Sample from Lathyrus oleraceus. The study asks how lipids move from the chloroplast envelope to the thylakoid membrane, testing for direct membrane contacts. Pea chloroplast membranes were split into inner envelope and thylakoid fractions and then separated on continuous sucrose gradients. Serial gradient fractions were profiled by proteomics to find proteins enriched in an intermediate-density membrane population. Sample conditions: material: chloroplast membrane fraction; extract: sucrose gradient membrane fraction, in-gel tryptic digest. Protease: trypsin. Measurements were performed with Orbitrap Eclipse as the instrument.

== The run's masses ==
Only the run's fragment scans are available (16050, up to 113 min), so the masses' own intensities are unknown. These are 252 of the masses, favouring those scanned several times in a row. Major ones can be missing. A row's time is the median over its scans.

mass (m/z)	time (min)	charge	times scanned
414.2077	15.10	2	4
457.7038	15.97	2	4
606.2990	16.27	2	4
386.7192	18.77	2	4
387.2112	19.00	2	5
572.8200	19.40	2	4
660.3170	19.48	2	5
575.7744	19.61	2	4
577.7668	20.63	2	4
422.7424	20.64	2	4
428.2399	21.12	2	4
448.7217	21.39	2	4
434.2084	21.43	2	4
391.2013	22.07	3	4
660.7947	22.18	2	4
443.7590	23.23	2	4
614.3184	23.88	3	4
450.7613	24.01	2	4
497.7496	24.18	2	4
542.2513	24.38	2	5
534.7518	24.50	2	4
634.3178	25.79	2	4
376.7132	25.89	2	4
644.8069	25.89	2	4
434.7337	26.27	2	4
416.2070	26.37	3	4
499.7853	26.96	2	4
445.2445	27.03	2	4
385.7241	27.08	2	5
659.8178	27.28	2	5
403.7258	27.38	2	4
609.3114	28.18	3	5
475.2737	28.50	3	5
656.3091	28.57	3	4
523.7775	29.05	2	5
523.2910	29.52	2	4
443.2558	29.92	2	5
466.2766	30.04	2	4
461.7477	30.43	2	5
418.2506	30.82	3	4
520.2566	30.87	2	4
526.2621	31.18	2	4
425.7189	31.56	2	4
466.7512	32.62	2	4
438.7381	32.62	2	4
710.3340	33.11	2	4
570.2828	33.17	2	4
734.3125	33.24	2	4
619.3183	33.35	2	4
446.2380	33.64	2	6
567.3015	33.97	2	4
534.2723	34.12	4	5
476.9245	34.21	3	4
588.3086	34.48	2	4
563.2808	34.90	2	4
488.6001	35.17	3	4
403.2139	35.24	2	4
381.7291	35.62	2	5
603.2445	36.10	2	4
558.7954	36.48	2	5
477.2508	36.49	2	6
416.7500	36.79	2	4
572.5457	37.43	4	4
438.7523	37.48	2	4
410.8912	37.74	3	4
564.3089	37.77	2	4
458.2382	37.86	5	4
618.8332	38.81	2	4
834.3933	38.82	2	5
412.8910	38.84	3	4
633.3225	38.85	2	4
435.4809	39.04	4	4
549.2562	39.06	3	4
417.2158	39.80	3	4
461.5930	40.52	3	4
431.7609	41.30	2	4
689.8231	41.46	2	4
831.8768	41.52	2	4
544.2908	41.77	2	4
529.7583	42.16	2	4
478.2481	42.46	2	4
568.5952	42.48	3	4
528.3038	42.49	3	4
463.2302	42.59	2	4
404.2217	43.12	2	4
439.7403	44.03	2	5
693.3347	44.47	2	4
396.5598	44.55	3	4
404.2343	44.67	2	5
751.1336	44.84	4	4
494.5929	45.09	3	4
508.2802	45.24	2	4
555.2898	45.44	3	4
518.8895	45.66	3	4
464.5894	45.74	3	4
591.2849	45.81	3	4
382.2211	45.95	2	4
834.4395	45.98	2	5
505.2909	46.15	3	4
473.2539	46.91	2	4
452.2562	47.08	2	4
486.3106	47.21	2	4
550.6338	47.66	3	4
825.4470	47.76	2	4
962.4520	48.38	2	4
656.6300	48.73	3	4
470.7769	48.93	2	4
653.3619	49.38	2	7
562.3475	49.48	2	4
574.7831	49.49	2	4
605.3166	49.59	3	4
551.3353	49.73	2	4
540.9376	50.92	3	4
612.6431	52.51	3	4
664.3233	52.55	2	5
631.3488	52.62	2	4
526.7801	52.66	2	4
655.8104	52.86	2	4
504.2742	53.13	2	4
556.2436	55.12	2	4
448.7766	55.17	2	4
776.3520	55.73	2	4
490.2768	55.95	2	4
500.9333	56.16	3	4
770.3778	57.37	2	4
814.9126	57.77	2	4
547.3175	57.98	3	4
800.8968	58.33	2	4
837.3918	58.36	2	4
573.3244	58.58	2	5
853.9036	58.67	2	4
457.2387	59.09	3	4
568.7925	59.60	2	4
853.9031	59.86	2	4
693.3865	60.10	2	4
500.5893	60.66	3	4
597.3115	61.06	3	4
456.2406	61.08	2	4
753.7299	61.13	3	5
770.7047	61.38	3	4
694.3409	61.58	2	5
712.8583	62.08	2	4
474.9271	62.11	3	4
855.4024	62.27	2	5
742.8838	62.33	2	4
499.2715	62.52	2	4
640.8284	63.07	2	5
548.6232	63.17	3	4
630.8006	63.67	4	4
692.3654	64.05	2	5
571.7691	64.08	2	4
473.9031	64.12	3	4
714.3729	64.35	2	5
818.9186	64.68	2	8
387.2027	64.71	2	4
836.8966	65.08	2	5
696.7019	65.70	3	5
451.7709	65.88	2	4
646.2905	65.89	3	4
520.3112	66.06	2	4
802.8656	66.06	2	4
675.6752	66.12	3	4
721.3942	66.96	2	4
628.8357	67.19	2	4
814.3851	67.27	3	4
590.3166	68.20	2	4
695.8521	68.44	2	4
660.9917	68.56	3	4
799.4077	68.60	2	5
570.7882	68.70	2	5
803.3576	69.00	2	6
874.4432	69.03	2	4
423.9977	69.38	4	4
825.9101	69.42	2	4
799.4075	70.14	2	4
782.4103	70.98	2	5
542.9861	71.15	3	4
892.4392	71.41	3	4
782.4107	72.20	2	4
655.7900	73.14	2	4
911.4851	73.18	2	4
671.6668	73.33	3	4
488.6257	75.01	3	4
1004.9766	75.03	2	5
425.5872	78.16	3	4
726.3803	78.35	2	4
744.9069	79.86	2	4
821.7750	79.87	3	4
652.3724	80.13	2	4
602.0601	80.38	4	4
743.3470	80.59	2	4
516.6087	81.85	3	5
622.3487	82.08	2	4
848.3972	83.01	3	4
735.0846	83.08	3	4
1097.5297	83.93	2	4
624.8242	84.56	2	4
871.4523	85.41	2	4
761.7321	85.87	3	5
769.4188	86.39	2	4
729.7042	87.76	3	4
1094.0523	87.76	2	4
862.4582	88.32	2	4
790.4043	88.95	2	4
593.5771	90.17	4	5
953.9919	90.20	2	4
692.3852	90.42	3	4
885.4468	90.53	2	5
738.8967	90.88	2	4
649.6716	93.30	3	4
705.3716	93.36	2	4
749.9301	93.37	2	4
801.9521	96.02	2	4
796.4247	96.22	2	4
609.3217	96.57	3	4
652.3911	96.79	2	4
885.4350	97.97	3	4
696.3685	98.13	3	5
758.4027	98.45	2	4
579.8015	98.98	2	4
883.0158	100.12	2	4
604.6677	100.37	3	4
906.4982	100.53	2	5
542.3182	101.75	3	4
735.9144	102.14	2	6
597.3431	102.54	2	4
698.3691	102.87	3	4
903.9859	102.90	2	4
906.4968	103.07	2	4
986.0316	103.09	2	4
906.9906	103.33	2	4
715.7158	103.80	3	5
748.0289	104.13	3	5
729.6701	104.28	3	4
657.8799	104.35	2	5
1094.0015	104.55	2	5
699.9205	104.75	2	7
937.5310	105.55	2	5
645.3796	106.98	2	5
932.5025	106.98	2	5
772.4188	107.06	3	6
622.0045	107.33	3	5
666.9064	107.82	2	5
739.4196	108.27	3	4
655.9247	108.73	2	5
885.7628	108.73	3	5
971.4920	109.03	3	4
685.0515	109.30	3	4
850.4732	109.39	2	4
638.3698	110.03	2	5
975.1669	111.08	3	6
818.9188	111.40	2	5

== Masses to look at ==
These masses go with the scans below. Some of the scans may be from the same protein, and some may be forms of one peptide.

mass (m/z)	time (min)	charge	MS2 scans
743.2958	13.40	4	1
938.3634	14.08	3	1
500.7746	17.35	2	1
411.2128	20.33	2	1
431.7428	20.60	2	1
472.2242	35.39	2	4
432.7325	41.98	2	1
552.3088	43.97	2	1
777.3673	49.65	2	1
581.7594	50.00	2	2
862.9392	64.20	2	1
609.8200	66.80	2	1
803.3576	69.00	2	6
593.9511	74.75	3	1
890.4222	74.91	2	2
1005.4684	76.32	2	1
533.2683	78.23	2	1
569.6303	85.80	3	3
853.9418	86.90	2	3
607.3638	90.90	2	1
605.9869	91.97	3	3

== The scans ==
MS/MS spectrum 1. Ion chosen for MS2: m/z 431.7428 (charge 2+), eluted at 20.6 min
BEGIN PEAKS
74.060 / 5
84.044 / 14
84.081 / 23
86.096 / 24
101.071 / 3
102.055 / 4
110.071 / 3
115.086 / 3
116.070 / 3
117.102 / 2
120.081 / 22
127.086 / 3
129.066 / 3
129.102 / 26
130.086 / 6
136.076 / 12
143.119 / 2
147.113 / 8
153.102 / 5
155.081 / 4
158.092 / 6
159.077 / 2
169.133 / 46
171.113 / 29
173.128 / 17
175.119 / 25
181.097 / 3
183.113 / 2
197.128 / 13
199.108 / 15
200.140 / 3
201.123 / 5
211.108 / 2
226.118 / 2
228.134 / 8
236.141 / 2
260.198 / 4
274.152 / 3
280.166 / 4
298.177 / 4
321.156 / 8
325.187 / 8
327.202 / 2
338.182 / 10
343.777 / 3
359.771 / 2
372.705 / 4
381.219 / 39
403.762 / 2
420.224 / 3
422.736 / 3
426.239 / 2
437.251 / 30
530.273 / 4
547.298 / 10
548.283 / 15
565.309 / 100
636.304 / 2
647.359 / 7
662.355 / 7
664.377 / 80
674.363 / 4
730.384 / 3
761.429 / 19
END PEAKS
Leading candidate: TPVQVYR
Confidence: high
Source protein: Beta-amylase (KIW84_015044, A0A9D5GZU6)
What each peak is: y4 (565.309) | y5 (664.377) | int PV-CO (169.133) | y6 2+ (381.219) | y3 (437.251) | a2 (171.113) | y1 (175.119) | y6 (761.429) | y4-NH3 (548.283) | b2 (199.108) | Imm-Q-NH3 (84.044) | int PV (197.128) | Imm-Y (136.076) | y2 (338.182) | y4-H2O (547.298) | y2-NH3 (321.156) | int PVQ (325.187) | int VQ (228.134) | y1-NH3 (158.092) | a1 (74.060) | b3 (298.177) | b3-H2O (280.166) | y6-NH3 2+ (372.705) | Imm-Q (101.071) | y3-NH3 (420.224) | b2-H2O (181.097) | prec-H2O 2+ (422.736) | int VQ-CO (200.140) | b4 (426.239) | int VQV (327.202)

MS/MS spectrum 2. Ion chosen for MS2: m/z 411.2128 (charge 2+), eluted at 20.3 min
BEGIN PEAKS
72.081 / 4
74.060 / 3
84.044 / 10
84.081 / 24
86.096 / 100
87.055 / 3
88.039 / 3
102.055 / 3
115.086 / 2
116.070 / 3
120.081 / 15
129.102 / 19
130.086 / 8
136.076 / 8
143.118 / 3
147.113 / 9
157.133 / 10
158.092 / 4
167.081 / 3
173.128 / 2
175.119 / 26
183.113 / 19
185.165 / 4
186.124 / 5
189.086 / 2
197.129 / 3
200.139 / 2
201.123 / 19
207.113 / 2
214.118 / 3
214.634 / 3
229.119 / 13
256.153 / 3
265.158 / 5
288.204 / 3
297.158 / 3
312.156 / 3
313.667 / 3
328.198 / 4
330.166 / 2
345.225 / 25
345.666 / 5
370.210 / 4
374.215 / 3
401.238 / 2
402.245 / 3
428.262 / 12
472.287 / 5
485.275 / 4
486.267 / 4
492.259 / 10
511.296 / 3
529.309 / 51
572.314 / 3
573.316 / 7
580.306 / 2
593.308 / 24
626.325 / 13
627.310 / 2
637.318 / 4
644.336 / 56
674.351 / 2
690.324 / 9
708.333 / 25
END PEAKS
Leading candidate: LDTM[Oxidation]GIR
Confidence: high
Source protein: Lycopene epsilon cyclase (KIW84_013864, A0A9D5GYP2)
What each peak is: Imm-L/I (86.096) | y6-CH4SO (644.336) | y5-CH4SO (529.309) | y1 (175.119) | y6 (708.333) | y3 (345.225) | y5 (593.308) | a2 (201.123) | b2 (229.119) | y4-CH4SO (428.262) | y4 (492.259) | y6-H2O (690.324) | y5-CH4SO 2+ (265.158) | y6-H2O 2+ (345.666) | y1-NH3 (158.092) | y3-NH3 (328.198) | Imm-D (88.039) | y5 2+ (297.158) | y2 (288.204) | b3-H2O (312.156) | Imm-T (74.060) | b3 (330.166)

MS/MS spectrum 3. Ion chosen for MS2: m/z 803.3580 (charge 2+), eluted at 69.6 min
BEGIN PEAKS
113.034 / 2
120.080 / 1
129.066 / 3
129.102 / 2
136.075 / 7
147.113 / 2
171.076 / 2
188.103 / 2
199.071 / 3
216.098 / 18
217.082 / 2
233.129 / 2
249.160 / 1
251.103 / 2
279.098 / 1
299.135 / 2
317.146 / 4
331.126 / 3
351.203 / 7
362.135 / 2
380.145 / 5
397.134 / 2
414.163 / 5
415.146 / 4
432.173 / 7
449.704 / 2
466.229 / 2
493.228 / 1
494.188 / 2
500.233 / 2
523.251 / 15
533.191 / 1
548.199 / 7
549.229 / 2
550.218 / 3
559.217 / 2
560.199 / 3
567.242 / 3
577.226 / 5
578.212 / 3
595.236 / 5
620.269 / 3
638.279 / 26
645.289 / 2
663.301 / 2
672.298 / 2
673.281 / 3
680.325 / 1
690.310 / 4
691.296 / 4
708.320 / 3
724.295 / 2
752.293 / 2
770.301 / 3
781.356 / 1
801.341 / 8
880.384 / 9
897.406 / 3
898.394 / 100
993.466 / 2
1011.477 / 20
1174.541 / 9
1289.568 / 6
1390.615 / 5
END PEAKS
Leading candidate: not identified

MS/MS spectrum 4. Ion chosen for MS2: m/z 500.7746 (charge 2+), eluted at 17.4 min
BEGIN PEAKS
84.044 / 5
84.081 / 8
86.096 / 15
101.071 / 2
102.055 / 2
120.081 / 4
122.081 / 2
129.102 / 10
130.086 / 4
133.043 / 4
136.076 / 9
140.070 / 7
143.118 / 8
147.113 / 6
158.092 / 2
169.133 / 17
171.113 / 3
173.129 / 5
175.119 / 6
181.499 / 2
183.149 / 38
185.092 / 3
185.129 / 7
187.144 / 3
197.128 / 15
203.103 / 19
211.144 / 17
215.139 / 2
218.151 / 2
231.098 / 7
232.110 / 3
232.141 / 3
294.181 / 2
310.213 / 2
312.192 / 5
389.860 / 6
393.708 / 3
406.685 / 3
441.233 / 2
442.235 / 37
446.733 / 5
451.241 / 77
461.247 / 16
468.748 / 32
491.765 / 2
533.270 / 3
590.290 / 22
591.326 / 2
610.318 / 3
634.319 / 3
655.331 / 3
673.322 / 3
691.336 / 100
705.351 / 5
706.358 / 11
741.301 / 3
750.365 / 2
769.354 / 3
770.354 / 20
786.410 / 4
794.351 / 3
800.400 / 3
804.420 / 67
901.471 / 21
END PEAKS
Leading candidate: VPLTETQGR
Confidence: high
Source protein: Peptide chain release factor apg3 (KIW84_031039, A0A9D4XRE0)
What each peak is: y6 (691.336) | y8 2+ (451.241) | y7 (804.420) | int PL-CO (183.149) | y8-H2O 2+ (442.235) | y5 (590.290) | y8 (901.471) | int TE-CO (203.103) | a2 (169.133) | int PL (211.144) | y4 (461.247) | Imm-L/I (86.096) | b2 (197.128) | int TE (231.098) | y1 (175.119) | int PLT (312.192) | Imm-E-H2O (84.044) | y7-H2O (786.410) | y6-H2O (673.322) | y7-H2O 2+ (393.708) | int LT-CO (187.144) | y2 (232.141) | prec-H2O 2+ (491.765) | int PLT-H2O (294.181) | b3 (310.213) | int PLTE (441.233) | int LT (215.139) | y1-NH3 (158.092) | Imm-Q (101.071) | Imm-E (102.055)

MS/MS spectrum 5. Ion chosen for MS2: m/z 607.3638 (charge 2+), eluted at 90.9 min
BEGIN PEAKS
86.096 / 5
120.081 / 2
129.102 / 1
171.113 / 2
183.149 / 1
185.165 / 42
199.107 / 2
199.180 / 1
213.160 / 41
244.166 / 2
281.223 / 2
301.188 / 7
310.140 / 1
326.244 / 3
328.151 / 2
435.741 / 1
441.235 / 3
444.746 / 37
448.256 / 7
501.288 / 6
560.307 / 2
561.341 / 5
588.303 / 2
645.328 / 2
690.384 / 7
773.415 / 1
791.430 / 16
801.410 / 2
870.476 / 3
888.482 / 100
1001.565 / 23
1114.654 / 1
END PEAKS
Leading candidate: VLLPTELFGPK
Confidence: high
Source protein: FAS1 domain-containing protein (KIW84_057584, A0A9D4X3K2)
What each peak is: y8 (888.482) | a2 (185.165) | b2 (213.160) | y8 2+ (444.746) | y9 (1001.565) | y7 (791.430) | y6 (690.384) | y4 (448.256) | y3 (301.188) | y9 2+ (501.288) | y5 (561.341) | Imm-L/I (86.096) | int LPTE (441.235) | b3 (326.244) | y8-H2O (870.476) | int PTE (328.151) | y2 (244.166) | Imm-F (120.081) | int PTELF (588.303) | int PT-CO (171.113) | int PT (199.107) | int PTELFG (645.328) | y10 (1114.654) | y1-H2O (129.102) | y7-H2O (773.415) | y8-H2O 2+ (435.741) | int PTE-H2O (310.140)

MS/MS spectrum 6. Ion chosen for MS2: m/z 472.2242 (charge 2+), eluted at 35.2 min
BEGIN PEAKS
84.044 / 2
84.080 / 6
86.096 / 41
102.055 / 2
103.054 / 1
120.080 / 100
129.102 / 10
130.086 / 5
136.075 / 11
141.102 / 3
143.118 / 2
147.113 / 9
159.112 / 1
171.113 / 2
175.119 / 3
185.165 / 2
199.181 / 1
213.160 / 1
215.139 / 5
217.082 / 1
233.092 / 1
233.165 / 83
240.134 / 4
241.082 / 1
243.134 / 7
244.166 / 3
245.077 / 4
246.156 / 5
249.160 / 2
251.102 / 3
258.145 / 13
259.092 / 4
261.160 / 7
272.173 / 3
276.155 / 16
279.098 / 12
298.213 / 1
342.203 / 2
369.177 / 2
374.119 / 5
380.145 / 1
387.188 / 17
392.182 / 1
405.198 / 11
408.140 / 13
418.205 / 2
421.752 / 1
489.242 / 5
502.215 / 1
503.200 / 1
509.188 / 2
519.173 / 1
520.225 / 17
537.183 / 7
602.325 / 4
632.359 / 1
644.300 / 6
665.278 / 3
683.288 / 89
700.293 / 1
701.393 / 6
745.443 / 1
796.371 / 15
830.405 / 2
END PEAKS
Leading candidate: FIYDEEK
Confidence: high
Source protein: glyceraldehyde-3-phosphate dehydrogenase (NADP(+)) (phosphorylating) (KIW84_050286, A0A9D4WKT7)
What each peak is: Imm-F (120.080) | y5 (683.288) | a2 (233.165) | Imm-L/I (86.096) | y4 (520.225) | y3-H2O (387.188) | y2 (276.155) | y6 (796.371) | int YDE (408.140) | y2-H2O (258.145) | int YD (279.098) | Imm-Y (136.075) | y3 (405.198) | y1-H2O (129.102) | y1 (147.113) | b2 (261.160) | int YDEE (537.183) | Imm-K-NH3 (84.080) | y1-NH3 (130.086) | int DEE (374.119) | int EE (259.092) | int DE (245.077) | int YD-CO (251.102) | y5-H2O (665.278) | Imm-E-H2O (84.044) | Imm-E (102.055) | y4-H2O (502.215) | int EE-H2O (241.082) | int IYD (392.182) | y4-NH3 (503.200) | int DE-CO (217.082)

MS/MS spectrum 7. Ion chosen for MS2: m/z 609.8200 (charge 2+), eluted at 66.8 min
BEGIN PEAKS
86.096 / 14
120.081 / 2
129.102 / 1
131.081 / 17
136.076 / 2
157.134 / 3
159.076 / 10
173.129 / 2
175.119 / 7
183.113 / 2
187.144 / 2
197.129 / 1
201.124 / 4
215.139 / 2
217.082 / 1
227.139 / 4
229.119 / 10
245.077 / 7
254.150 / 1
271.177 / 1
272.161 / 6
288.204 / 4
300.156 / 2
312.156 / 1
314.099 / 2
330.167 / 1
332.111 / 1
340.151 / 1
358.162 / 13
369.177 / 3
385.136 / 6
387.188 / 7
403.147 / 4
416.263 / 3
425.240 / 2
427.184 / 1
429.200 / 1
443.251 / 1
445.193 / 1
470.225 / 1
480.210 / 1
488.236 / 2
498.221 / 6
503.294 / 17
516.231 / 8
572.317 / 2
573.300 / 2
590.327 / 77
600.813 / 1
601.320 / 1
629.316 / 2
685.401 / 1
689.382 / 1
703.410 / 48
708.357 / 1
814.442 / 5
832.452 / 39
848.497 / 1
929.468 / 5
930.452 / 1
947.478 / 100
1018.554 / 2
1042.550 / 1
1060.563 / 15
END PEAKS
Leading candidate: SAIDEISSQLR
Confidence: high
Source protein: glyceraldehyde-3-phosphate dehydrogenase (NADP(+)) (phosphorylating) (KIW84_050286, A0A9D4WKT7)
What each peak is: y8 (947.478) | y5 (590.327) | y6 (703.410) | y7 (832.452) | y4 (503.294) | a2 (131.081) | y9 (1060.563) | Imm-L/I (86.096) | int IDE (358.162) | b2 (159.076) | int ID (229.119) | b5 (516.231) | b4 (387.188) | y1 (175.119) | int DE (245.077) | b5-H2O (498.221) | b3 (272.161) | y8-H2O (929.468) | y7-H2O (814.442) | y2 (288.204) | int IS (201.124) | y3 (416.263) | b4-H2O (369.177) | int IS-CO (173.129) | int AID (300.156) | a5 (488.236) | y5-NH3 (573.300) | y5-H2O (572.317) | b6 (629.316) | int IS-H2O (183.113) | int EIS-H2O (312.156) | y8-NH3 (930.452) | a6 (601.320) | y9-H2O (1042.550) | int DE-CO (217.082) | b3-H2O (254.150) | int EIS (330.167) | int DEIS (445.193) | y2-NH3 (271.177) | prec-H2O 2+ (600.813) | int IDE-H2O (340.151) | y6-H2O (685.401) | int AIDE (429.200)

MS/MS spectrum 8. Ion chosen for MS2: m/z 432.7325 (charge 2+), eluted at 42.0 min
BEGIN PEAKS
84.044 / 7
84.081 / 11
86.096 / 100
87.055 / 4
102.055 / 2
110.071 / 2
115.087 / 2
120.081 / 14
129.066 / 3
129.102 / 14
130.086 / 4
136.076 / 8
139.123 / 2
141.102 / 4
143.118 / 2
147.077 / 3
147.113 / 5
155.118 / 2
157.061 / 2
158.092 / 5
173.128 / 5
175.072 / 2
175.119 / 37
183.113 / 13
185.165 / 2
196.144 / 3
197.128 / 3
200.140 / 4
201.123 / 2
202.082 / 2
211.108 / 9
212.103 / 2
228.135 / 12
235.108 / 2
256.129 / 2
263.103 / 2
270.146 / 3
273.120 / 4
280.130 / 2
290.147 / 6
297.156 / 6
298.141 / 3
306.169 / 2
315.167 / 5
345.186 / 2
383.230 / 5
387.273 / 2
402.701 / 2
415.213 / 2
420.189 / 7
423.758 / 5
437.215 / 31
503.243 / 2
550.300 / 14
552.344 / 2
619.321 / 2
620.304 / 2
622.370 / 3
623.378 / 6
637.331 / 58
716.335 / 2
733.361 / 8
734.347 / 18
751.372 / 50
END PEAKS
Leading candidate: INSLFDR
Confidence: high
Source protein: Inactive shikimate kinase like 2 (KIW84_024015, A0A9D5BBV2)
What each peak is: Imm-L/I (86.096) | y5 (637.331) | y6 (751.372) | y1 (175.119) | y3 (437.215) | y6-NH3 (734.347) | Imm-F (120.081) | y4 (550.300) | int SL-H2O (183.113) | b2 (228.135) | b2-NH3 (211.108) | y6-H2O (733.361) | y3-NH3 (420.189) | y2 (290.147) | b3-H2O (297.156) | int SL-CO (173.128) | b3 (315.167) | y1-NH3 (158.092) | a2 (200.140) | y2-NH3 (273.120) | Imm-N (87.055) | b3-NH3 (298.141) | int FD (263.103) | int SL (201.123) | y5-NH3 (620.304) | y5-H2O (619.321) | int NS (202.082) | int FD-CO (235.108)

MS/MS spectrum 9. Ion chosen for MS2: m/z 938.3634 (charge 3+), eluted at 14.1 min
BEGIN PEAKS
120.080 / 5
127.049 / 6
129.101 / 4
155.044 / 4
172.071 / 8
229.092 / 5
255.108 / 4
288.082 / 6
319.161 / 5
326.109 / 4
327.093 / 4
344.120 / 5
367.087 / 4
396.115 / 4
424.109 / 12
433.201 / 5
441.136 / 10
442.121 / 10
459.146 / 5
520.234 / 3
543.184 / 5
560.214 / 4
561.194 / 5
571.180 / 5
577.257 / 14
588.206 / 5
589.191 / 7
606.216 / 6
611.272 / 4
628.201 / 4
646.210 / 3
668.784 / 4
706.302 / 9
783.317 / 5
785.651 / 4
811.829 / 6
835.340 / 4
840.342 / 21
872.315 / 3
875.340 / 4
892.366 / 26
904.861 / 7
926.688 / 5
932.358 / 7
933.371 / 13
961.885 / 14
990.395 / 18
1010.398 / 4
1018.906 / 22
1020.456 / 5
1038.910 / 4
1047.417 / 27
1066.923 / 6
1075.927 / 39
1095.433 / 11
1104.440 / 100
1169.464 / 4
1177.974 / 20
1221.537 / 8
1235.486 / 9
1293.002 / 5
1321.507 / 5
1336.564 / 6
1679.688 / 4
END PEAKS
Leading candidate: GNGDDFGGGGGGGEGGGGDDSNKGEEGSNGDK
Confidence: high
Source protein: Protein FATTY ACID EXPORT 2, chloroplastic (KIW84_040727, A0A9D5AQ56)
What each peak is: y26 2+ (1104.440) | y25 2+ (1075.927) | y24 2+ (1047.417) | y9 (892.366) | y23 2+ (1018.906) | y18 2+ (840.342) | y27 2+ (1177.974) | y22 2+ (990.395) | y21 2+ (961.885) | y6 (577.257) | y20 2+ (933.371) | y26-H2O 2+ (1095.433) | b5-H2O (441.136) | b5-NH3 (442.121) | y7 (706.302) | y28 2+ (1235.486) | y12 (1221.537) | b2 (172.071) | b6-NH3 (589.191) | prec-H2O 3+ (932.358) | y19 2+ (904.861) | y25-H2O 2+ (1066.923) | y17 2+ (811.829) | b6 (606.216) | y13 (1336.564) | int GDD (288.082) | Imm-F (120.080) | y3 (319.161) | b4 (344.120) | b6-H2O (588.206) | b5 (459.146) | y4 (433.201) | b3 (229.092) | y29 2+ (1293.002) | y10 (1020.456) | y16 2+ (783.317) | y30 2+ (1321.507) | b4-NH3 (327.093) | y8 (835.340) | y24-NH3 2+ (1038.910) | y12 2+ (611.272) | b2-NH3 (155.044) | y23-NH3 2+ (1010.398) | y27-NH3 2+ (1169.464) | y9-NH3 (875.340) | y1-H2O (129.101) | b4-H2O (326.109) | y13 2+ (668.784) | y18 (1679.688) | b7-NH3 (646.210) | y5 (520.234)

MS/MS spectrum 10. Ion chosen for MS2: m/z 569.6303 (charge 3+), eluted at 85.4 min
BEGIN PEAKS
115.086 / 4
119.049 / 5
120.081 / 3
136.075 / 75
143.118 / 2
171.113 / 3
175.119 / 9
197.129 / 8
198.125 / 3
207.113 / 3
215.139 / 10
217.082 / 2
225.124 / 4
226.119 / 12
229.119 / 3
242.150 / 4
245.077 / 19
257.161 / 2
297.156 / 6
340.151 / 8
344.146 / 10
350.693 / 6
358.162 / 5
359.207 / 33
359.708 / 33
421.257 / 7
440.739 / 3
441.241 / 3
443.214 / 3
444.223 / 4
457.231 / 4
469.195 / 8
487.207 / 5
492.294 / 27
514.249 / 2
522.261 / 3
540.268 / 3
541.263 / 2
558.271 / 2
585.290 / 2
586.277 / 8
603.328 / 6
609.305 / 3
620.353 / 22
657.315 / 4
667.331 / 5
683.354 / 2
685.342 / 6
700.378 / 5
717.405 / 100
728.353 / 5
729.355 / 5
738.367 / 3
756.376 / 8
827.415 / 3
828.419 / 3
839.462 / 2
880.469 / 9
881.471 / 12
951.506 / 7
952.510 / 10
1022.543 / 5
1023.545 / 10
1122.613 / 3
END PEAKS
Leading candidate: ELDEVVAAYPQAFVR
Confidence: high
Source protein: Ribulose bisphosphate carboxylase small subunit, chloroplastic 3 (RBCS.3A, P07689) (or a close relative)
What each peak is: y6 (717.405) | Imm-Y (136.075) | y6 2+ (359.207) | y4 (492.294) | y5 (620.353) | int DE (245.077) | int PQ (226.119) | int DEV (344.146) | a2 (215.139) | y1 (175.119) | y7 (880.469) | b4-H2O (469.195) | b5 (586.277) | b3-H2O (340.151) | b7 (756.376) | y3 (421.257) | y8 (951.506) | y5-NH3 (603.328) | y6-NH3 2+ (350.693) | int PQA (297.156) | b6 (685.342) | b6-H2O (667.331) | y9 (1022.543) | y6-NH3 (700.378) | b4 (487.207) | b3 (358.162) | int PQAF (444.223) | int VAA (242.150) | int LDEV (457.231) | b2-H2O (225.124) | int LD (229.119) | Imm-F (120.081) | int DEVV (443.214) | int PQ-CO (198.125) | b7-H2O (738.367) | int VA (171.113) | b8 (827.415) | y7 2+ M+1 (441.241) | y7 2+ (440.739) | int DE-CO (217.082) | int VA-CO (143.118) | y2-NH3 (257.161)

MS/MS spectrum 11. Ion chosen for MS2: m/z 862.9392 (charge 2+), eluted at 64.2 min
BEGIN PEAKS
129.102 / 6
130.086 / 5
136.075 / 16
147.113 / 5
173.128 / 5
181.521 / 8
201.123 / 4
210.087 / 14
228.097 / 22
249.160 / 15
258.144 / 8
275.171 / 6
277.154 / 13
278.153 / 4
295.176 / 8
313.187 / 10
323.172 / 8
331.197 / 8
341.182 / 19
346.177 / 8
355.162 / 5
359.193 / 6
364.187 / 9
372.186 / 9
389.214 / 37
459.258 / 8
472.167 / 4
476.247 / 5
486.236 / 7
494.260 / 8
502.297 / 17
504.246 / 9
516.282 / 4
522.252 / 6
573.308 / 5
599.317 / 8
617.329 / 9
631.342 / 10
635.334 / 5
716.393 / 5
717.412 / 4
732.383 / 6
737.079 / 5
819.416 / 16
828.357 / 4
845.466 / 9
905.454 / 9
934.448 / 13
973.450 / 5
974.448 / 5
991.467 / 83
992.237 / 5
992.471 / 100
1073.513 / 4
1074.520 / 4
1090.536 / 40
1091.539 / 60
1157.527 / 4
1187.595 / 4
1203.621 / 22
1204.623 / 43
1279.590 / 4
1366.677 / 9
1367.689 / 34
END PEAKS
Leading candidate: GTSIYLVGDSTEINQK
Confidence: high
Source protein: Inactive shikimate kinase like 2 (KIW84_024015, A0A9D5BBV2)
What each peak is: y9 M+1 (992.471) | y9 (991.467) | y10 (1090.536) | y3 (389.214) | b3-H2O (228.097) | y11 (1203.621) | b4-H2O (341.182) | y4 (502.297) | Imm-Y (136.075) | y7 (819.416) | int IY-CO (249.160) | y8 (934.448) | int IY (277.154) | y5 (631.342) | b5-H2O (504.246) | y3-NH3 (372.186) | int SIY (364.187) | b6-H2O (617.329) | y12 (1366.677) | y2-NH3 (258.144) | int SIY-H2O (346.177) | a5 (494.260) | a4 (331.197) | y2 (275.171) | b5 (522.252) | y1-H2O (129.102) | b4 (359.193) | y6 (732.383) | y9-NH3 (974.448) | y9-H2O (973.450) | y1-NH3 (130.086) | y1 (147.113) | int SI-CO (173.128) | b6 (635.334) | b7-H2O (716.393) | y10-NH3 M+1 (1074.520) | y10-NH3 (1073.513) | int SI (201.123)

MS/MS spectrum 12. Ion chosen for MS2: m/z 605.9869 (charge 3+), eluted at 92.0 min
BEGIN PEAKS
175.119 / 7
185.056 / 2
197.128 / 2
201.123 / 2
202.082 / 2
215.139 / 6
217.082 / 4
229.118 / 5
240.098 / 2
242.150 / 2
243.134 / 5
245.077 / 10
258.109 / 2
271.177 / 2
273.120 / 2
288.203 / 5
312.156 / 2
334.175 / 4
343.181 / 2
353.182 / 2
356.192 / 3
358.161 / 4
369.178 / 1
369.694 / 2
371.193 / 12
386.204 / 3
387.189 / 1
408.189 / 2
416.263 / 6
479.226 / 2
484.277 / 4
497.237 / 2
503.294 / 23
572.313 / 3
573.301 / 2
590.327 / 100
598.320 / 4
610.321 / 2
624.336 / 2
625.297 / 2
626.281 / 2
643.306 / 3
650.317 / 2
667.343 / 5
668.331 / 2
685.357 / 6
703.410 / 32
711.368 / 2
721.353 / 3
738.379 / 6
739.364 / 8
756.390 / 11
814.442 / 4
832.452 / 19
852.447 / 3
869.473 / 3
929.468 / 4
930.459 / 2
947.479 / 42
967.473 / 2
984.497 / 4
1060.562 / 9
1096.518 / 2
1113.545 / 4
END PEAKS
Compared with scan 7, the neutral mass is about 597.31 Da heavier. Shared peaks include scan 7's y2, y3, y4, y5, y6, y7, y8 and y9. Moved by the same mass: scan 7's b2 to 756.390 (b7 here), b3 to 869.473 (b8 here), b4 to 984.497 (b9 here), b5 to 1113.545 (b10 here).
Leading candidate: IEQLNSAIDEISSQLR
Confidence: high
Source protein: glyceraldehyde-3-phosphate dehydrogenase (NADP(+)) (phosphorylating) (KIW84_050286, A0A9D4WKT7)
What each peak is: y5 (590.327) | y8 (947.479) | y6 (703.410) | y4 (503.294) | y7 (832.452) | b3 (371.193) | b7 (756.390) | int DE (245.077) | y9 (1060.562) | b7-NH3 (739.364) | y1 (175.119) | a2 (215.139) | b6 (685.357) | b7-H2O (738.379) | y3 (416.263) | y2 (288.203) | b6-H2O (667.343) | b2 (243.134) | int ID (229.118) | b9 (984.497) | int IDE (358.161) | y7-H2O (814.442) | y8-H2O (929.468) | b10 (1113.545) | b5 (598.320) | b4 (484.277) | int DE-CO (217.082) | b8 (869.473) | b8-NH3 (852.447) | int QLN (356.192) | y5-H2O (572.313) | int LNSA (386.204) | y5-NH3 (573.301) | y2-NH3 (271.177) | int EQ (258.109) | b10-NH3 (1096.518) | b6-NH3 (668.331) | int IS (201.123) | int NSA (273.120) | int EQ-H2O (240.098) | int QL (242.150) | int NS (202.082) | b9-NH3 (967.473) | b3-H2O (353.182) | y8-NH3 (930.459) | int SAID (387.189)

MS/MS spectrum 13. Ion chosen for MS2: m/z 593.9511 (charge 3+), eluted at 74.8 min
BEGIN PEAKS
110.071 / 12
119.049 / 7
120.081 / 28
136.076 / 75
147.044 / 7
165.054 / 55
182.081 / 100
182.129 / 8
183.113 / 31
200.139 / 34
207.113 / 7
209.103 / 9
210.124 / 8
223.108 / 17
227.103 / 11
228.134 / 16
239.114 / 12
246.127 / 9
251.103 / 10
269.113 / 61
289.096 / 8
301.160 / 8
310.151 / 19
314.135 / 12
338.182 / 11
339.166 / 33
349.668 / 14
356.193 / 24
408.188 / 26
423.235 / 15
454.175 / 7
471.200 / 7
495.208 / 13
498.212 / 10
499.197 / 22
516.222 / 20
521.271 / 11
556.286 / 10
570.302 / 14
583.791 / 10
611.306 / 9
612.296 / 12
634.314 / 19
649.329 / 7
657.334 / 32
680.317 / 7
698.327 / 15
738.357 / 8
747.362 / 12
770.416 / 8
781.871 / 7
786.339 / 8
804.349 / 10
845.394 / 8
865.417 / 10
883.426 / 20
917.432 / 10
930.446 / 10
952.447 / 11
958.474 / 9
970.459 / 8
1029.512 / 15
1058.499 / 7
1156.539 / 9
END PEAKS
Leading candidate: QVQC[Carbamidomethyl]ISFIAHTPESY
Confidence: high
Source protein: Ribulose bisphosphate carboxylase small subunit, chloroplastic 3 (RBCS.3A, P07689) (or a close relative)
What each peak is: y1 (182.081) | Imm-Y (136.076) | y2 (269.113) | a2 (200.139) | b3-NH3 (339.166) | Imm-F (120.081) | b3 (356.193) | b4-NH3 (499.197) | b4 (516.222) | b11-H2O 2+ (634.314) | int AHT (310.151) | b2 (228.134) | b9-H2O (1029.512) | int IAHT (423.235) | b6-H2O (698.327) | y4 (495.208) | b13-H2O 2+ (747.362) | int HT (239.114) | Imm-H (110.071) | int PES (314.135) | b3-H2O (338.182) | int PE (227.103) | b4-H2O (498.212) | b10-H2O 2+ (583.791) | y7 (804.349) | y8 (917.432) | y2-H2O (251.103) | b8-H2O (958.474) | int AH (209.103) | b7-H2O (845.394) | y7-H2O (786.339) | int QC[Carbamidomethyl] (289.096) | b2-H2O (210.124)

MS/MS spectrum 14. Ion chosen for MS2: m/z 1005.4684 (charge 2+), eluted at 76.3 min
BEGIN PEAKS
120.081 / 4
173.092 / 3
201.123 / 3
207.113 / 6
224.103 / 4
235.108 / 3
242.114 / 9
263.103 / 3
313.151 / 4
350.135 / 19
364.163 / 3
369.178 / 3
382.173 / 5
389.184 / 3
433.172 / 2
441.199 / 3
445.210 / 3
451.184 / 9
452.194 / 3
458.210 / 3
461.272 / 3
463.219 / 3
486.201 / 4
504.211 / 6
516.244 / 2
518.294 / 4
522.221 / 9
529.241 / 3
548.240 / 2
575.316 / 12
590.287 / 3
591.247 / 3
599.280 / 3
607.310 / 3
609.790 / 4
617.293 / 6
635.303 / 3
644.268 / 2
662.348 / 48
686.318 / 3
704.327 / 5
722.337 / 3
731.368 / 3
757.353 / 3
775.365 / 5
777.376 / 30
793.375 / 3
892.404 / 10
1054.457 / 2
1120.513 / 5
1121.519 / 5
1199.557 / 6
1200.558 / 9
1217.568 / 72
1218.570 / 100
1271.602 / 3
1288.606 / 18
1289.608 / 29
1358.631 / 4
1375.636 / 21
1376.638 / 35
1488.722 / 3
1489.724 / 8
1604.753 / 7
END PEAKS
Leading candidate: ATSFDLSAPDLDN[Deamidated]SGGGGSIK
Confidence: high
Source protein: Protein FATTY ACID EXPORT 2, chloroplastic (KIW84_040727, A0A9D5AQ56)
What each peak is: y13 M+1 (1218.570) | y13 (1217.568) | y8 (662.348) | y15 M+1 (1376.638) | y9 (777.376) | y15 (1375.636) | int SFD (350.135) | y14 (1288.606) | y7 (575.316) | y10 (892.404) | b5 (522.221) | y13-H2O M+1 (1200.558) | int TSFD (451.184) | b3-H2O (242.114) | b5-H2O (504.211) | y13-H2O (1199.557) | b6-H2O (617.293) | int SF-CO (207.113) | b7-H2O (704.327) | b8-H2O (775.365) | y12 M+1 (1121.519) | y12 (1120.513) | Imm-F (120.081) | y6 (518.294) | b6 (635.303) | y16 (1488.722) | int SF (235.108) | int PDLD (441.199) | int SFDL (463.219) | b4-H2O (389.184) | int FD (263.103) | b2 (173.092) | int LS (201.123) | b8 (793.375) | y5 (461.272) | a6 (607.310) | b7 (722.337)

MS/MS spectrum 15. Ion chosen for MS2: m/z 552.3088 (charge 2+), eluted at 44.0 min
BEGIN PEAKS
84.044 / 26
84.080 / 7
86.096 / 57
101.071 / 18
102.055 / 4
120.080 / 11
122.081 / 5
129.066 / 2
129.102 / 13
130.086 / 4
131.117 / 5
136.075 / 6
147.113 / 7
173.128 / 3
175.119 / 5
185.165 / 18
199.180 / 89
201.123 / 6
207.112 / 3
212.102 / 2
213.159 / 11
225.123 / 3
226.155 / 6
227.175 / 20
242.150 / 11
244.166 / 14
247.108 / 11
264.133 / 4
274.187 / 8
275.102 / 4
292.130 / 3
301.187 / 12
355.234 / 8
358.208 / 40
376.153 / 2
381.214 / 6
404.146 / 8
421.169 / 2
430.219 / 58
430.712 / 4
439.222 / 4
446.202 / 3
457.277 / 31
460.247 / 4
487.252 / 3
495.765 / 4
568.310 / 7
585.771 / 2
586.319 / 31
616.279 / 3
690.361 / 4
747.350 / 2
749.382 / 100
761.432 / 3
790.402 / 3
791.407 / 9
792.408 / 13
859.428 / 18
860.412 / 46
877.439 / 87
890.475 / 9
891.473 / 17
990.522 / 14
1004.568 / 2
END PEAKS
Leading candidate: LLQYEVGGPK
Confidence: high
Source protein: Lycopene epsilon cyclase (KIW84_013864, A0A9D5GYP2)
What each peak is: y7 (749.382) | a2 (199.180) | y8 (877.439) | y8-H2O 2+ (430.219) | Imm-L/I (86.096) | y8-NH3 (860.412) | y4 (358.208) | y6 (586.319) | y5 (457.277) | Imm-E-H2O (84.044) | b2 (227.175) | y8-H2O (859.428) | Imm-Q (101.071) | y9 (990.522) | y2 (244.166) | y1-H2O (129.102) | y3 (301.187) | int LQ (242.150) | b3 (355.234) | Imm-K-NH3 (84.080) | y6-H2O (568.310) | y1 (147.113) | Imm-Y (136.075) | y2-H2O (226.155) | Imm-E (102.055) | y8 2+ (439.222) | int QY-CO (264.133) | y8-NH3 2+ (430.712) | y1-NH3 (130.086) | y9 2+ (495.765) | int QY (292.130) | y9-NH3 2+ (487.252) | int GGP (212.102) | int QYE (421.169)

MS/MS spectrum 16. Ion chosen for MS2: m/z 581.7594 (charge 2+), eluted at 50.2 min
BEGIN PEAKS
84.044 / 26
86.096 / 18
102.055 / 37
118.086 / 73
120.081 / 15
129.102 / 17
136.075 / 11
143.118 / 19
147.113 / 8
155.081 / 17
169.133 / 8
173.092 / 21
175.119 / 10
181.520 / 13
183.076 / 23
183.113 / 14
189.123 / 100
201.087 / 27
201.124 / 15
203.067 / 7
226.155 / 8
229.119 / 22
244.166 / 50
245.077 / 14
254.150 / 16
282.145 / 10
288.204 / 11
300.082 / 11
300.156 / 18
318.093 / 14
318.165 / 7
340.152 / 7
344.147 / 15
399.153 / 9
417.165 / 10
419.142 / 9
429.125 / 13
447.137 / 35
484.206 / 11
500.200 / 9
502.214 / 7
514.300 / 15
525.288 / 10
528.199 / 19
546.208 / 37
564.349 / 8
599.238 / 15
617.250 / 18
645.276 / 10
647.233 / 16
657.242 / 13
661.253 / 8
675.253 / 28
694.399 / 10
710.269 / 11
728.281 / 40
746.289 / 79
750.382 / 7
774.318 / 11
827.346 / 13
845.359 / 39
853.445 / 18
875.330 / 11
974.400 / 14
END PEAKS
Leading candidate: EAVN[Deamidated]SDEVEAV
Confidence: fairly high
Source protein: a variant or close relative of glyceraldehyde-3-phosphate dehydrogenase (NADP(+)) (phosphorylating) (KIW84_050286, A0A9D4WKT7)
What each peak is: y2 (189.123) | b7 (746.289) | y1 (118.086) | b7-H2O (728.281) | b8 (845.359) | a1 (102.055) | int N[Deamidated]SDE (447.137) | b2 (201.087) | Imm-E-H2O (84.044) | b2-H2O (183.076) | int EV (229.119) | a2 (173.092) | b3 (300.156) | b6 (617.250) | int EV-CO (201.124) | int DEV (344.147) | b6-H2O (599.238) | int DE (245.077) | b9 (974.400) | int N[Deamidated]SD (318.093) | b8-H2O (827.346) | int N[Deamidated]SD-H2O (300.082) | b5-H2O (484.206) | b3-H2O (282.145) | int VN[Deamidated]SD (417.165) | y3 (318.165) | b5 (502.214) | int N[Deamidated]S (203.067)

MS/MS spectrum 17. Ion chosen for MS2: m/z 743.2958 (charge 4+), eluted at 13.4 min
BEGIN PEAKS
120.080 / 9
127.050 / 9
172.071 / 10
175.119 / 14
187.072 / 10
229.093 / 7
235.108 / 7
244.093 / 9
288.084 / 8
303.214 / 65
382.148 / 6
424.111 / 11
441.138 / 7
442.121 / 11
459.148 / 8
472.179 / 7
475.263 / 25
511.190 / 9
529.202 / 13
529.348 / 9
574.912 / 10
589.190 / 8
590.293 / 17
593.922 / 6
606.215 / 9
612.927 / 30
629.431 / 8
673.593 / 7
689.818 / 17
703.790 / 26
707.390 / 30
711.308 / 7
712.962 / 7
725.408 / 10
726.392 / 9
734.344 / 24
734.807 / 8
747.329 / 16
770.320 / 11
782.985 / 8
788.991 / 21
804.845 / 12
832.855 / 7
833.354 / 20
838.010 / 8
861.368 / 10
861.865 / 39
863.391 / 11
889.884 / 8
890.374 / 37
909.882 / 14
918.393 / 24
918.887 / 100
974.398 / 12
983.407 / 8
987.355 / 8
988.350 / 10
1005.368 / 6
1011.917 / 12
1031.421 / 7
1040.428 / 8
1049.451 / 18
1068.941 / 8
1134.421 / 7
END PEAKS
Against scan 9, this peptide measures about 157.09 Da heavier. Recurring here: that scan's b2, b3, b5 and b6. Moved by the same mass, divided by the ion's charge: scan 9's y4 to 590.293 (y5 here), y6 to 734.344 (y7 here), y7 to 863.391 (y8 here), y9 to 1049.451 (y10 here), y12 2+ to 689.818 (y13 2+ here).
Leading candidate: GNGDDFGGGGGGGEGGGGDDSNKGEEGSN[Deamidated]GDKR
Confidence: high
Source protein: Protein FATTY ACID EXPORT 2, chloroplastic (KIW84_040727, A0A9D5AQ56)
What each peak is: y19 2+ (918.887) | y2 (303.214) | y17 2+ (861.865) | y18 2+ (890.374) | y19 3+ (612.927) | y4 (475.263) | y7 (734.344) | y27 3+ (788.991) | y16 2+ (833.354) | y10 (1049.451) | y13 2+ (689.818) | y5 (590.293) | y14 2+ (747.329) | y19-H2O 2+ (909.882) | y1 (175.119) | y20-H2O 2+ (974.398) | y21 2+ (1011.917) | y15 2+ (804.845) | b5-NH3 (442.121) | y8 (863.391) | int GE (187.072) | b13-NH3 (988.350) | y17 3+ (574.912) | b2 (172.071) | int GGE (244.093) | b6 (606.215) | Imm-F (120.080) | y20 2+ (983.407) | b6-NH3 (589.190) | b13-H2O (987.355) | y23 2+ (1068.941) | y22 2+ (1040.428) | b5 (459.148) | y28 3+ (838.010) | int GDD (288.084) | y23 3+ (712.962) | b5-H2O (441.138) | b3 (229.093) | b14 (1134.421) | b13 (1005.368) | y18 3+ (593.922)

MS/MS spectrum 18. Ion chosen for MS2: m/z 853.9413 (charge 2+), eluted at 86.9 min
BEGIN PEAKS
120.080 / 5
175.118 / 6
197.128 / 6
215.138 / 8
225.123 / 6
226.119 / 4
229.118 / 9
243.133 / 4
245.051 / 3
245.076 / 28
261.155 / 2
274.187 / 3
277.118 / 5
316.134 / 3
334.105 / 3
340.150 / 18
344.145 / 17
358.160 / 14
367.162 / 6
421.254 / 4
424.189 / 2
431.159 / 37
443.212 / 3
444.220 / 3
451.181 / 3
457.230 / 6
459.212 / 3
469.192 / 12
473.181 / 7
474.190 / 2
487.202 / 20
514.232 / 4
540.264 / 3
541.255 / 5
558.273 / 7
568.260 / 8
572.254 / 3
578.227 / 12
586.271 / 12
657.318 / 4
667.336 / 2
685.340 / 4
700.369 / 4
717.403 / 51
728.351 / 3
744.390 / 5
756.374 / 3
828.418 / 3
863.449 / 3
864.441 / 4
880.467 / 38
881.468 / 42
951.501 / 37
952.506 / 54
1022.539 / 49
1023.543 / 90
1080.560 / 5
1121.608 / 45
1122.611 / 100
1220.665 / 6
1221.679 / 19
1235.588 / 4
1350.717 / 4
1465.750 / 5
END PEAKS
The same neutral mass as scan 10, at another charge. Recurring here: scan 10's b6, b7, y1, y3, y6, y7, y8 and y9.
Leading candidate: ELDEVVAAYPQAFVR
Confidence: high
Source protein: Ribulose bisphosphate carboxylase small subunit, chloroplastic 3 (RBCS.3A, P07689) (or a close relative)
What each peak is: y6 (717.403) | y9 (1022.539) | y10 (1121.608) | y7 M+1 (881.468) | y7 (880.467) | y8 (951.501) | int DE (245.076) | b4 (487.202) | b3-H2O (340.150) | int DEV (344.145) | b3 (358.160) | b4-H2O (469.192) | b5 (586.271) | int LD (229.118) | a2 (215.138) | b5-H2O (568.260) | a5 (558.273) | y1 (175.118) | b2-H2O (225.123) | y11 (1220.665) | int LDEV (457.230) | Imm-F (120.080) | y3 (421.254) | int PQ (226.119) | y6-NH3 (700.369) | b6 (685.340) | b2 (243.133) | int PQAF (444.220) | int DEVV (443.212) | y2 (274.187) | b7 (756.374)

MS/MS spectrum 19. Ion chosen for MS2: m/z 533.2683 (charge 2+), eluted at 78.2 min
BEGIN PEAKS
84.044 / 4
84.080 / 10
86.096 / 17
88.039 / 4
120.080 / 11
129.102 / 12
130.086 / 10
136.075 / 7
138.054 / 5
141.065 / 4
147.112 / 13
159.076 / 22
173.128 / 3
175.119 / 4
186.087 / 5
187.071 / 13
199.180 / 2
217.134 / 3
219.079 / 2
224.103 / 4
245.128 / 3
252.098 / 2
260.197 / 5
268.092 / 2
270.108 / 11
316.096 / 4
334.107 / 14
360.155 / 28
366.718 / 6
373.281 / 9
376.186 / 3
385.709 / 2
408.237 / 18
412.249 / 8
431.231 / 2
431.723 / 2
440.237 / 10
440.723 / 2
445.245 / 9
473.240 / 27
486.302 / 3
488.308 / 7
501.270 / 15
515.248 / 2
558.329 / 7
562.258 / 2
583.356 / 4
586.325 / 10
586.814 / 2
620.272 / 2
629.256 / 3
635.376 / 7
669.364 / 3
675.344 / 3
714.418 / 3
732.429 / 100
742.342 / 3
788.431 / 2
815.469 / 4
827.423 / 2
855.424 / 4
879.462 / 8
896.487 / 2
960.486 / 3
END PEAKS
Leading candidate: DAM[Oxidation]PFDLLK
Confidence: high
Source protein: Lycopene epsilon cyclase (KIW84_013864, A0A9D5GYP2)
What each peak is: y6 (732.429) | int PFD (360.155) | int PFDL (473.240) | a2 (159.076) | y7-CH4SO 2+ (408.237) | Imm-L/I (86.096) | prec-CH4SO 2+ (501.270) | b3 (334.107) | y1 (147.112) | b2 (187.071) | y1-H2O (129.102) | b3-CH4SO (270.108) | Imm-F (120.080) | int PFDLL (586.325) | Imm-K-NH3 (84.080) | y1-NH3 (130.086) | y7 2+ (440.237) | y3 (373.281) | y7 (879.462) | y4 (488.308) | y5 (635.376) | y6 2+ (366.718) | y2 (260.197) | y7-CH4SO (815.469) | b3-H2O (316.096) | b8-CH4SO (855.424) | a1 (88.039) | y6-H2O (714.418) | b7-CH4SO (742.342) | int PF-CO (217.134) | b6-CH4SO (629.256) | int PF (245.128) | int FDL (376.186) | y7-H2O 2+ (431.231) | int AM[Oxidation] (219.079) | y7-NH3 2+ (431.723)

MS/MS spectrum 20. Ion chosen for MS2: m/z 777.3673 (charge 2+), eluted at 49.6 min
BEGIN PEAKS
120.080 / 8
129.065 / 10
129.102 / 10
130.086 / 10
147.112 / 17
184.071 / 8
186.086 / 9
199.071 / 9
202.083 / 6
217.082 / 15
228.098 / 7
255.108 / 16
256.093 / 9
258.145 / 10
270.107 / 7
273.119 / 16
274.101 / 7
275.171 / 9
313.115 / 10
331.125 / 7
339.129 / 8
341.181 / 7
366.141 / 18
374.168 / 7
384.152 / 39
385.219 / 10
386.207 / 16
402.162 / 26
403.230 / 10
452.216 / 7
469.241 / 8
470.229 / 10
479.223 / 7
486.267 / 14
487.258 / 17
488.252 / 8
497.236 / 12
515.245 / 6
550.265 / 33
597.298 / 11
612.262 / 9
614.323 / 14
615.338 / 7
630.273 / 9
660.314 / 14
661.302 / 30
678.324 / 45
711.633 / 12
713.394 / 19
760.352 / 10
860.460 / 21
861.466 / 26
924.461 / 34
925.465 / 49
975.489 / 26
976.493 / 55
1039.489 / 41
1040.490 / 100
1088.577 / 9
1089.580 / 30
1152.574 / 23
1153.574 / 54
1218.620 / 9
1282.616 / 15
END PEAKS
Leading candidate: AGGSELDFVQM[Oxidation]QQK
Confidence: high
Source protein: Lycopene epsilon cyclase (KIW84_013864, A0A9D5GYP2)
What each peak is: y5 (678.324) | y8 (1039.489) | b5-H2O (384.152) | y7 (924.461) | y4 (550.265) | y5-NH3 (661.302) | y8-CH4SO (975.489) | b5 (402.162) | y9 (1152.574) | y7-CH4SO (860.460) | y6-CH4SO (713.394) | y1 (147.112) | b4 (273.119) | b4-H2O (255.108) | y3-NH3 (386.207) | y5-CH4SO (614.323) | y4-CH4SO (486.267) | b6-H2O (497.236) | y1-H2O (129.102) | y2-NH3 (258.145) | y1-NH3 (130.086) | y3-H2O (385.219) | y3 (403.230) | b2 (129.065) | y2 (275.171) | y9-CH4SO (1088.577) | b7 (630.273) | b3 (186.086) | b7-H2O (612.262) | int GSE-H2O (256.093) | Imm-F (120.080) | int GGS-H2O (184.071) | int GSE (274.101) | a5 (374.168) | int GGSE (331.125) | b6 (515.245) | int GGS (202.083)

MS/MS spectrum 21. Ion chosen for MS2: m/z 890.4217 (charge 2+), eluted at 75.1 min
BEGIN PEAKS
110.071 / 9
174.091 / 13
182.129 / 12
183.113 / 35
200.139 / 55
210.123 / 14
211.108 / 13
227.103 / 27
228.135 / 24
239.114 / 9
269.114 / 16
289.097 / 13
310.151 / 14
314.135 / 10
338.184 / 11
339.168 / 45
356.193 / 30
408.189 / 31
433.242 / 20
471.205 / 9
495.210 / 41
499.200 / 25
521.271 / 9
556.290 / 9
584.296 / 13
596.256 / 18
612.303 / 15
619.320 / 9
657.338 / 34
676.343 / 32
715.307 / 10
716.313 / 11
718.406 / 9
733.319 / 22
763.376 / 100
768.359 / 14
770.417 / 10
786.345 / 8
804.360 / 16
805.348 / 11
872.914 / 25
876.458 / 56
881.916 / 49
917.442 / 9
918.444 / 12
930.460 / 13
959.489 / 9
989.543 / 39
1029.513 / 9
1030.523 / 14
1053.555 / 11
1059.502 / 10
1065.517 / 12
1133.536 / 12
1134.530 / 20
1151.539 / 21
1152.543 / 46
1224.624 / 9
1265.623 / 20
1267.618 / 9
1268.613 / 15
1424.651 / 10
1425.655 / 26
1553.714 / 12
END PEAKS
The same neutral mass as scan 13, in a different charge state and at about the same time. The peaks in common include that scan's b2, b3, y2, y4, y7 and y8.
Leading candidate: QVQC[Carbamidomethyl]ISFIAHTPESY
Confidence: high
Source protein: Ribulose bisphosphate carboxylase small subunit, chloroplastic 3 (RBCS.3A, P07689) (or a close relative)
What each peak is: a2 (200.139) | prec-NH3 2+ (881.916) | b3-NH3 (339.168) | y4 (495.210) | b3 (356.193) | int PE (227.103) | b4-NH3 (499.200) | b2 (228.135) | y6 (733.319) | y10 (1151.539) | y5 (596.256) | y2 (269.114) | y7 (804.360) | b11-NH3 (1268.613) | int AHT (310.151) | b2-H2O (210.123) | b2-NH3 (211.108) | int QC[Carbamidomethyl] (289.097) | y10-H2O (1133.536) | b3-H2O (338.184) | int PES (314.135) | y6-H2O (715.307) | y12 (1424.651) | b11-H2O (1267.618) | int HT (239.114) | b9-H2O (1029.513) | y8 (917.442) | Imm-H (110.071) | y7-H2O (786.345)

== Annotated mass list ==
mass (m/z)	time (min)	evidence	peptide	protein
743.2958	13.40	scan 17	GNGDDFGGGGGGGEGGGGDDSNKGEEGSN[Deamidated]GDKR	Protein FATTY ACID EXPORT 2, chloroplastic (A0A9D5AQ56)
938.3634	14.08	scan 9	GNGDDFGGGGGGGEGGGGDDSNKGEEGSNGDK	Protein FATTY ACID EXPORT 2, chloroplastic (A0A9D5AQ56)
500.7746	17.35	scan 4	VPLTETQGR	Peptide chain release factor apg3 (A0A9D4XRE0)
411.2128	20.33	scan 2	LDTM[Oxidation]GIR	Lycopene epsilon cyclase (A0A9D5GYP2)
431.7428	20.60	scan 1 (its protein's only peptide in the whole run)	TPVQVYR	Beta-amylase (A0A9D5GZU6) (rests on one peptide)
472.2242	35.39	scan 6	FIYDEEK	glyceraldehyde-3-phosphate dehydrogenase (NADP(+)) (phosphorylating) (A0A9D4WKT7)
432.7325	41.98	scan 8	INSLFDR	Inactive shikimate kinase like 2 (A0A9D5BBV2)
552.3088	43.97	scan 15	LLQYEVGGPK	Lycopene epsilon cyclase (A0A9D5GYP2)
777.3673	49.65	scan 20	AGGSELDFVQM[Oxidation]QQK	Lycopene epsilon cyclase (A0A9D5GYP2)
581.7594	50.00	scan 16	EAVN[Deamidated]SDEVEAV	a variant or close relative of glyceraldehyde-3-phosphate dehydrogenase (NADP(+)) (phosphorylating) (A0A9D4WKT7)
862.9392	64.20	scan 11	GTSIYLVGDSTEINQK	Inactive shikimate kinase like 2 (A0A9D5BBV2)
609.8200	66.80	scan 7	SAIDEISSQLR	glyceraldehyde-3-phosphate dehydrogenase (NADP(+)) (phosphorylating) (A0A9D4WKT7)
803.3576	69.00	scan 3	not assigned	-
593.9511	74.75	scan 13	QVQC[Carbamidomethyl]ISFIAHTPESY	RBCS.3A (or a close relative)
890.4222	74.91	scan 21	QVQC[Carbamidomethyl]ISFIAHTPESY	RBCS.3A (or a close relative)
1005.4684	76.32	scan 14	ATSFDLSAPDLDN[Deamidated]SGGGGSIK	Protein FATTY ACID EXPORT 2, chloroplastic (A0A9D5AQ56)
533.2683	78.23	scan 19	DAM[Oxidation]PFDLLK	Lycopene epsilon cyclase (A0A9D5GYP2)
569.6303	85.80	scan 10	ELDEVVAAYPQAFVR	RBCS.3A (or a close relative)
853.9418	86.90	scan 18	ELDEVVAAYPQAFVR	RBCS.3A (or a close relative)
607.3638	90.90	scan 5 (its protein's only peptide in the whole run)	VLLPTELFGPK	FAS1 domain-containing protein (A0A9D4X3K2) (rests on one peptide)
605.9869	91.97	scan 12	IEQLNSAIDEISSQLR	glyceraldehyde-3-phosphate dehydrogenase (NADP(+)) (phosphorylating) (A0A9D4WKT7)

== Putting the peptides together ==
- Scans 2, 15, 19 and 20: 4 peptides of Lycopene epsilon cyclase (KIW84_013864, A0A9D5GYP2). These scans cover residues 78-91, 256-265, 333-341 and 348-354 of its 535 residues.
- Scans 6, 7, 12 and 16: 4 peptides of glyceraldehyde-3-phosphate dehydrogenase (NADP(+)) (phosphorylating) (KIW84_050286, A0A9D4WKT7) or of its close relatives.
- Scans 8 and 11: 2 peptides of Inactive shikimate kinase like 2 (KIW84_024015, A0A9D5BBV2). These scans cover residues 121-127 and 175-190 of its 377 residues.
- Scans 9, 14 and 17: 3 peptides of Protein FATTY ACID EXPORT 2, chloroplastic (KIW84_040727, A0A9D5AQ56). These scans cover residues 61-114 of its 225 residues.
- Scans 10, 13, 18 and 21: 2 peptides of Ribulose bisphosphate carboxylase small subunit, chloroplastic 3 (RBCS.3A, P07689). These scans cover residues 143-157 and 166-180 of its 180 residues. Each could also come from a close relative.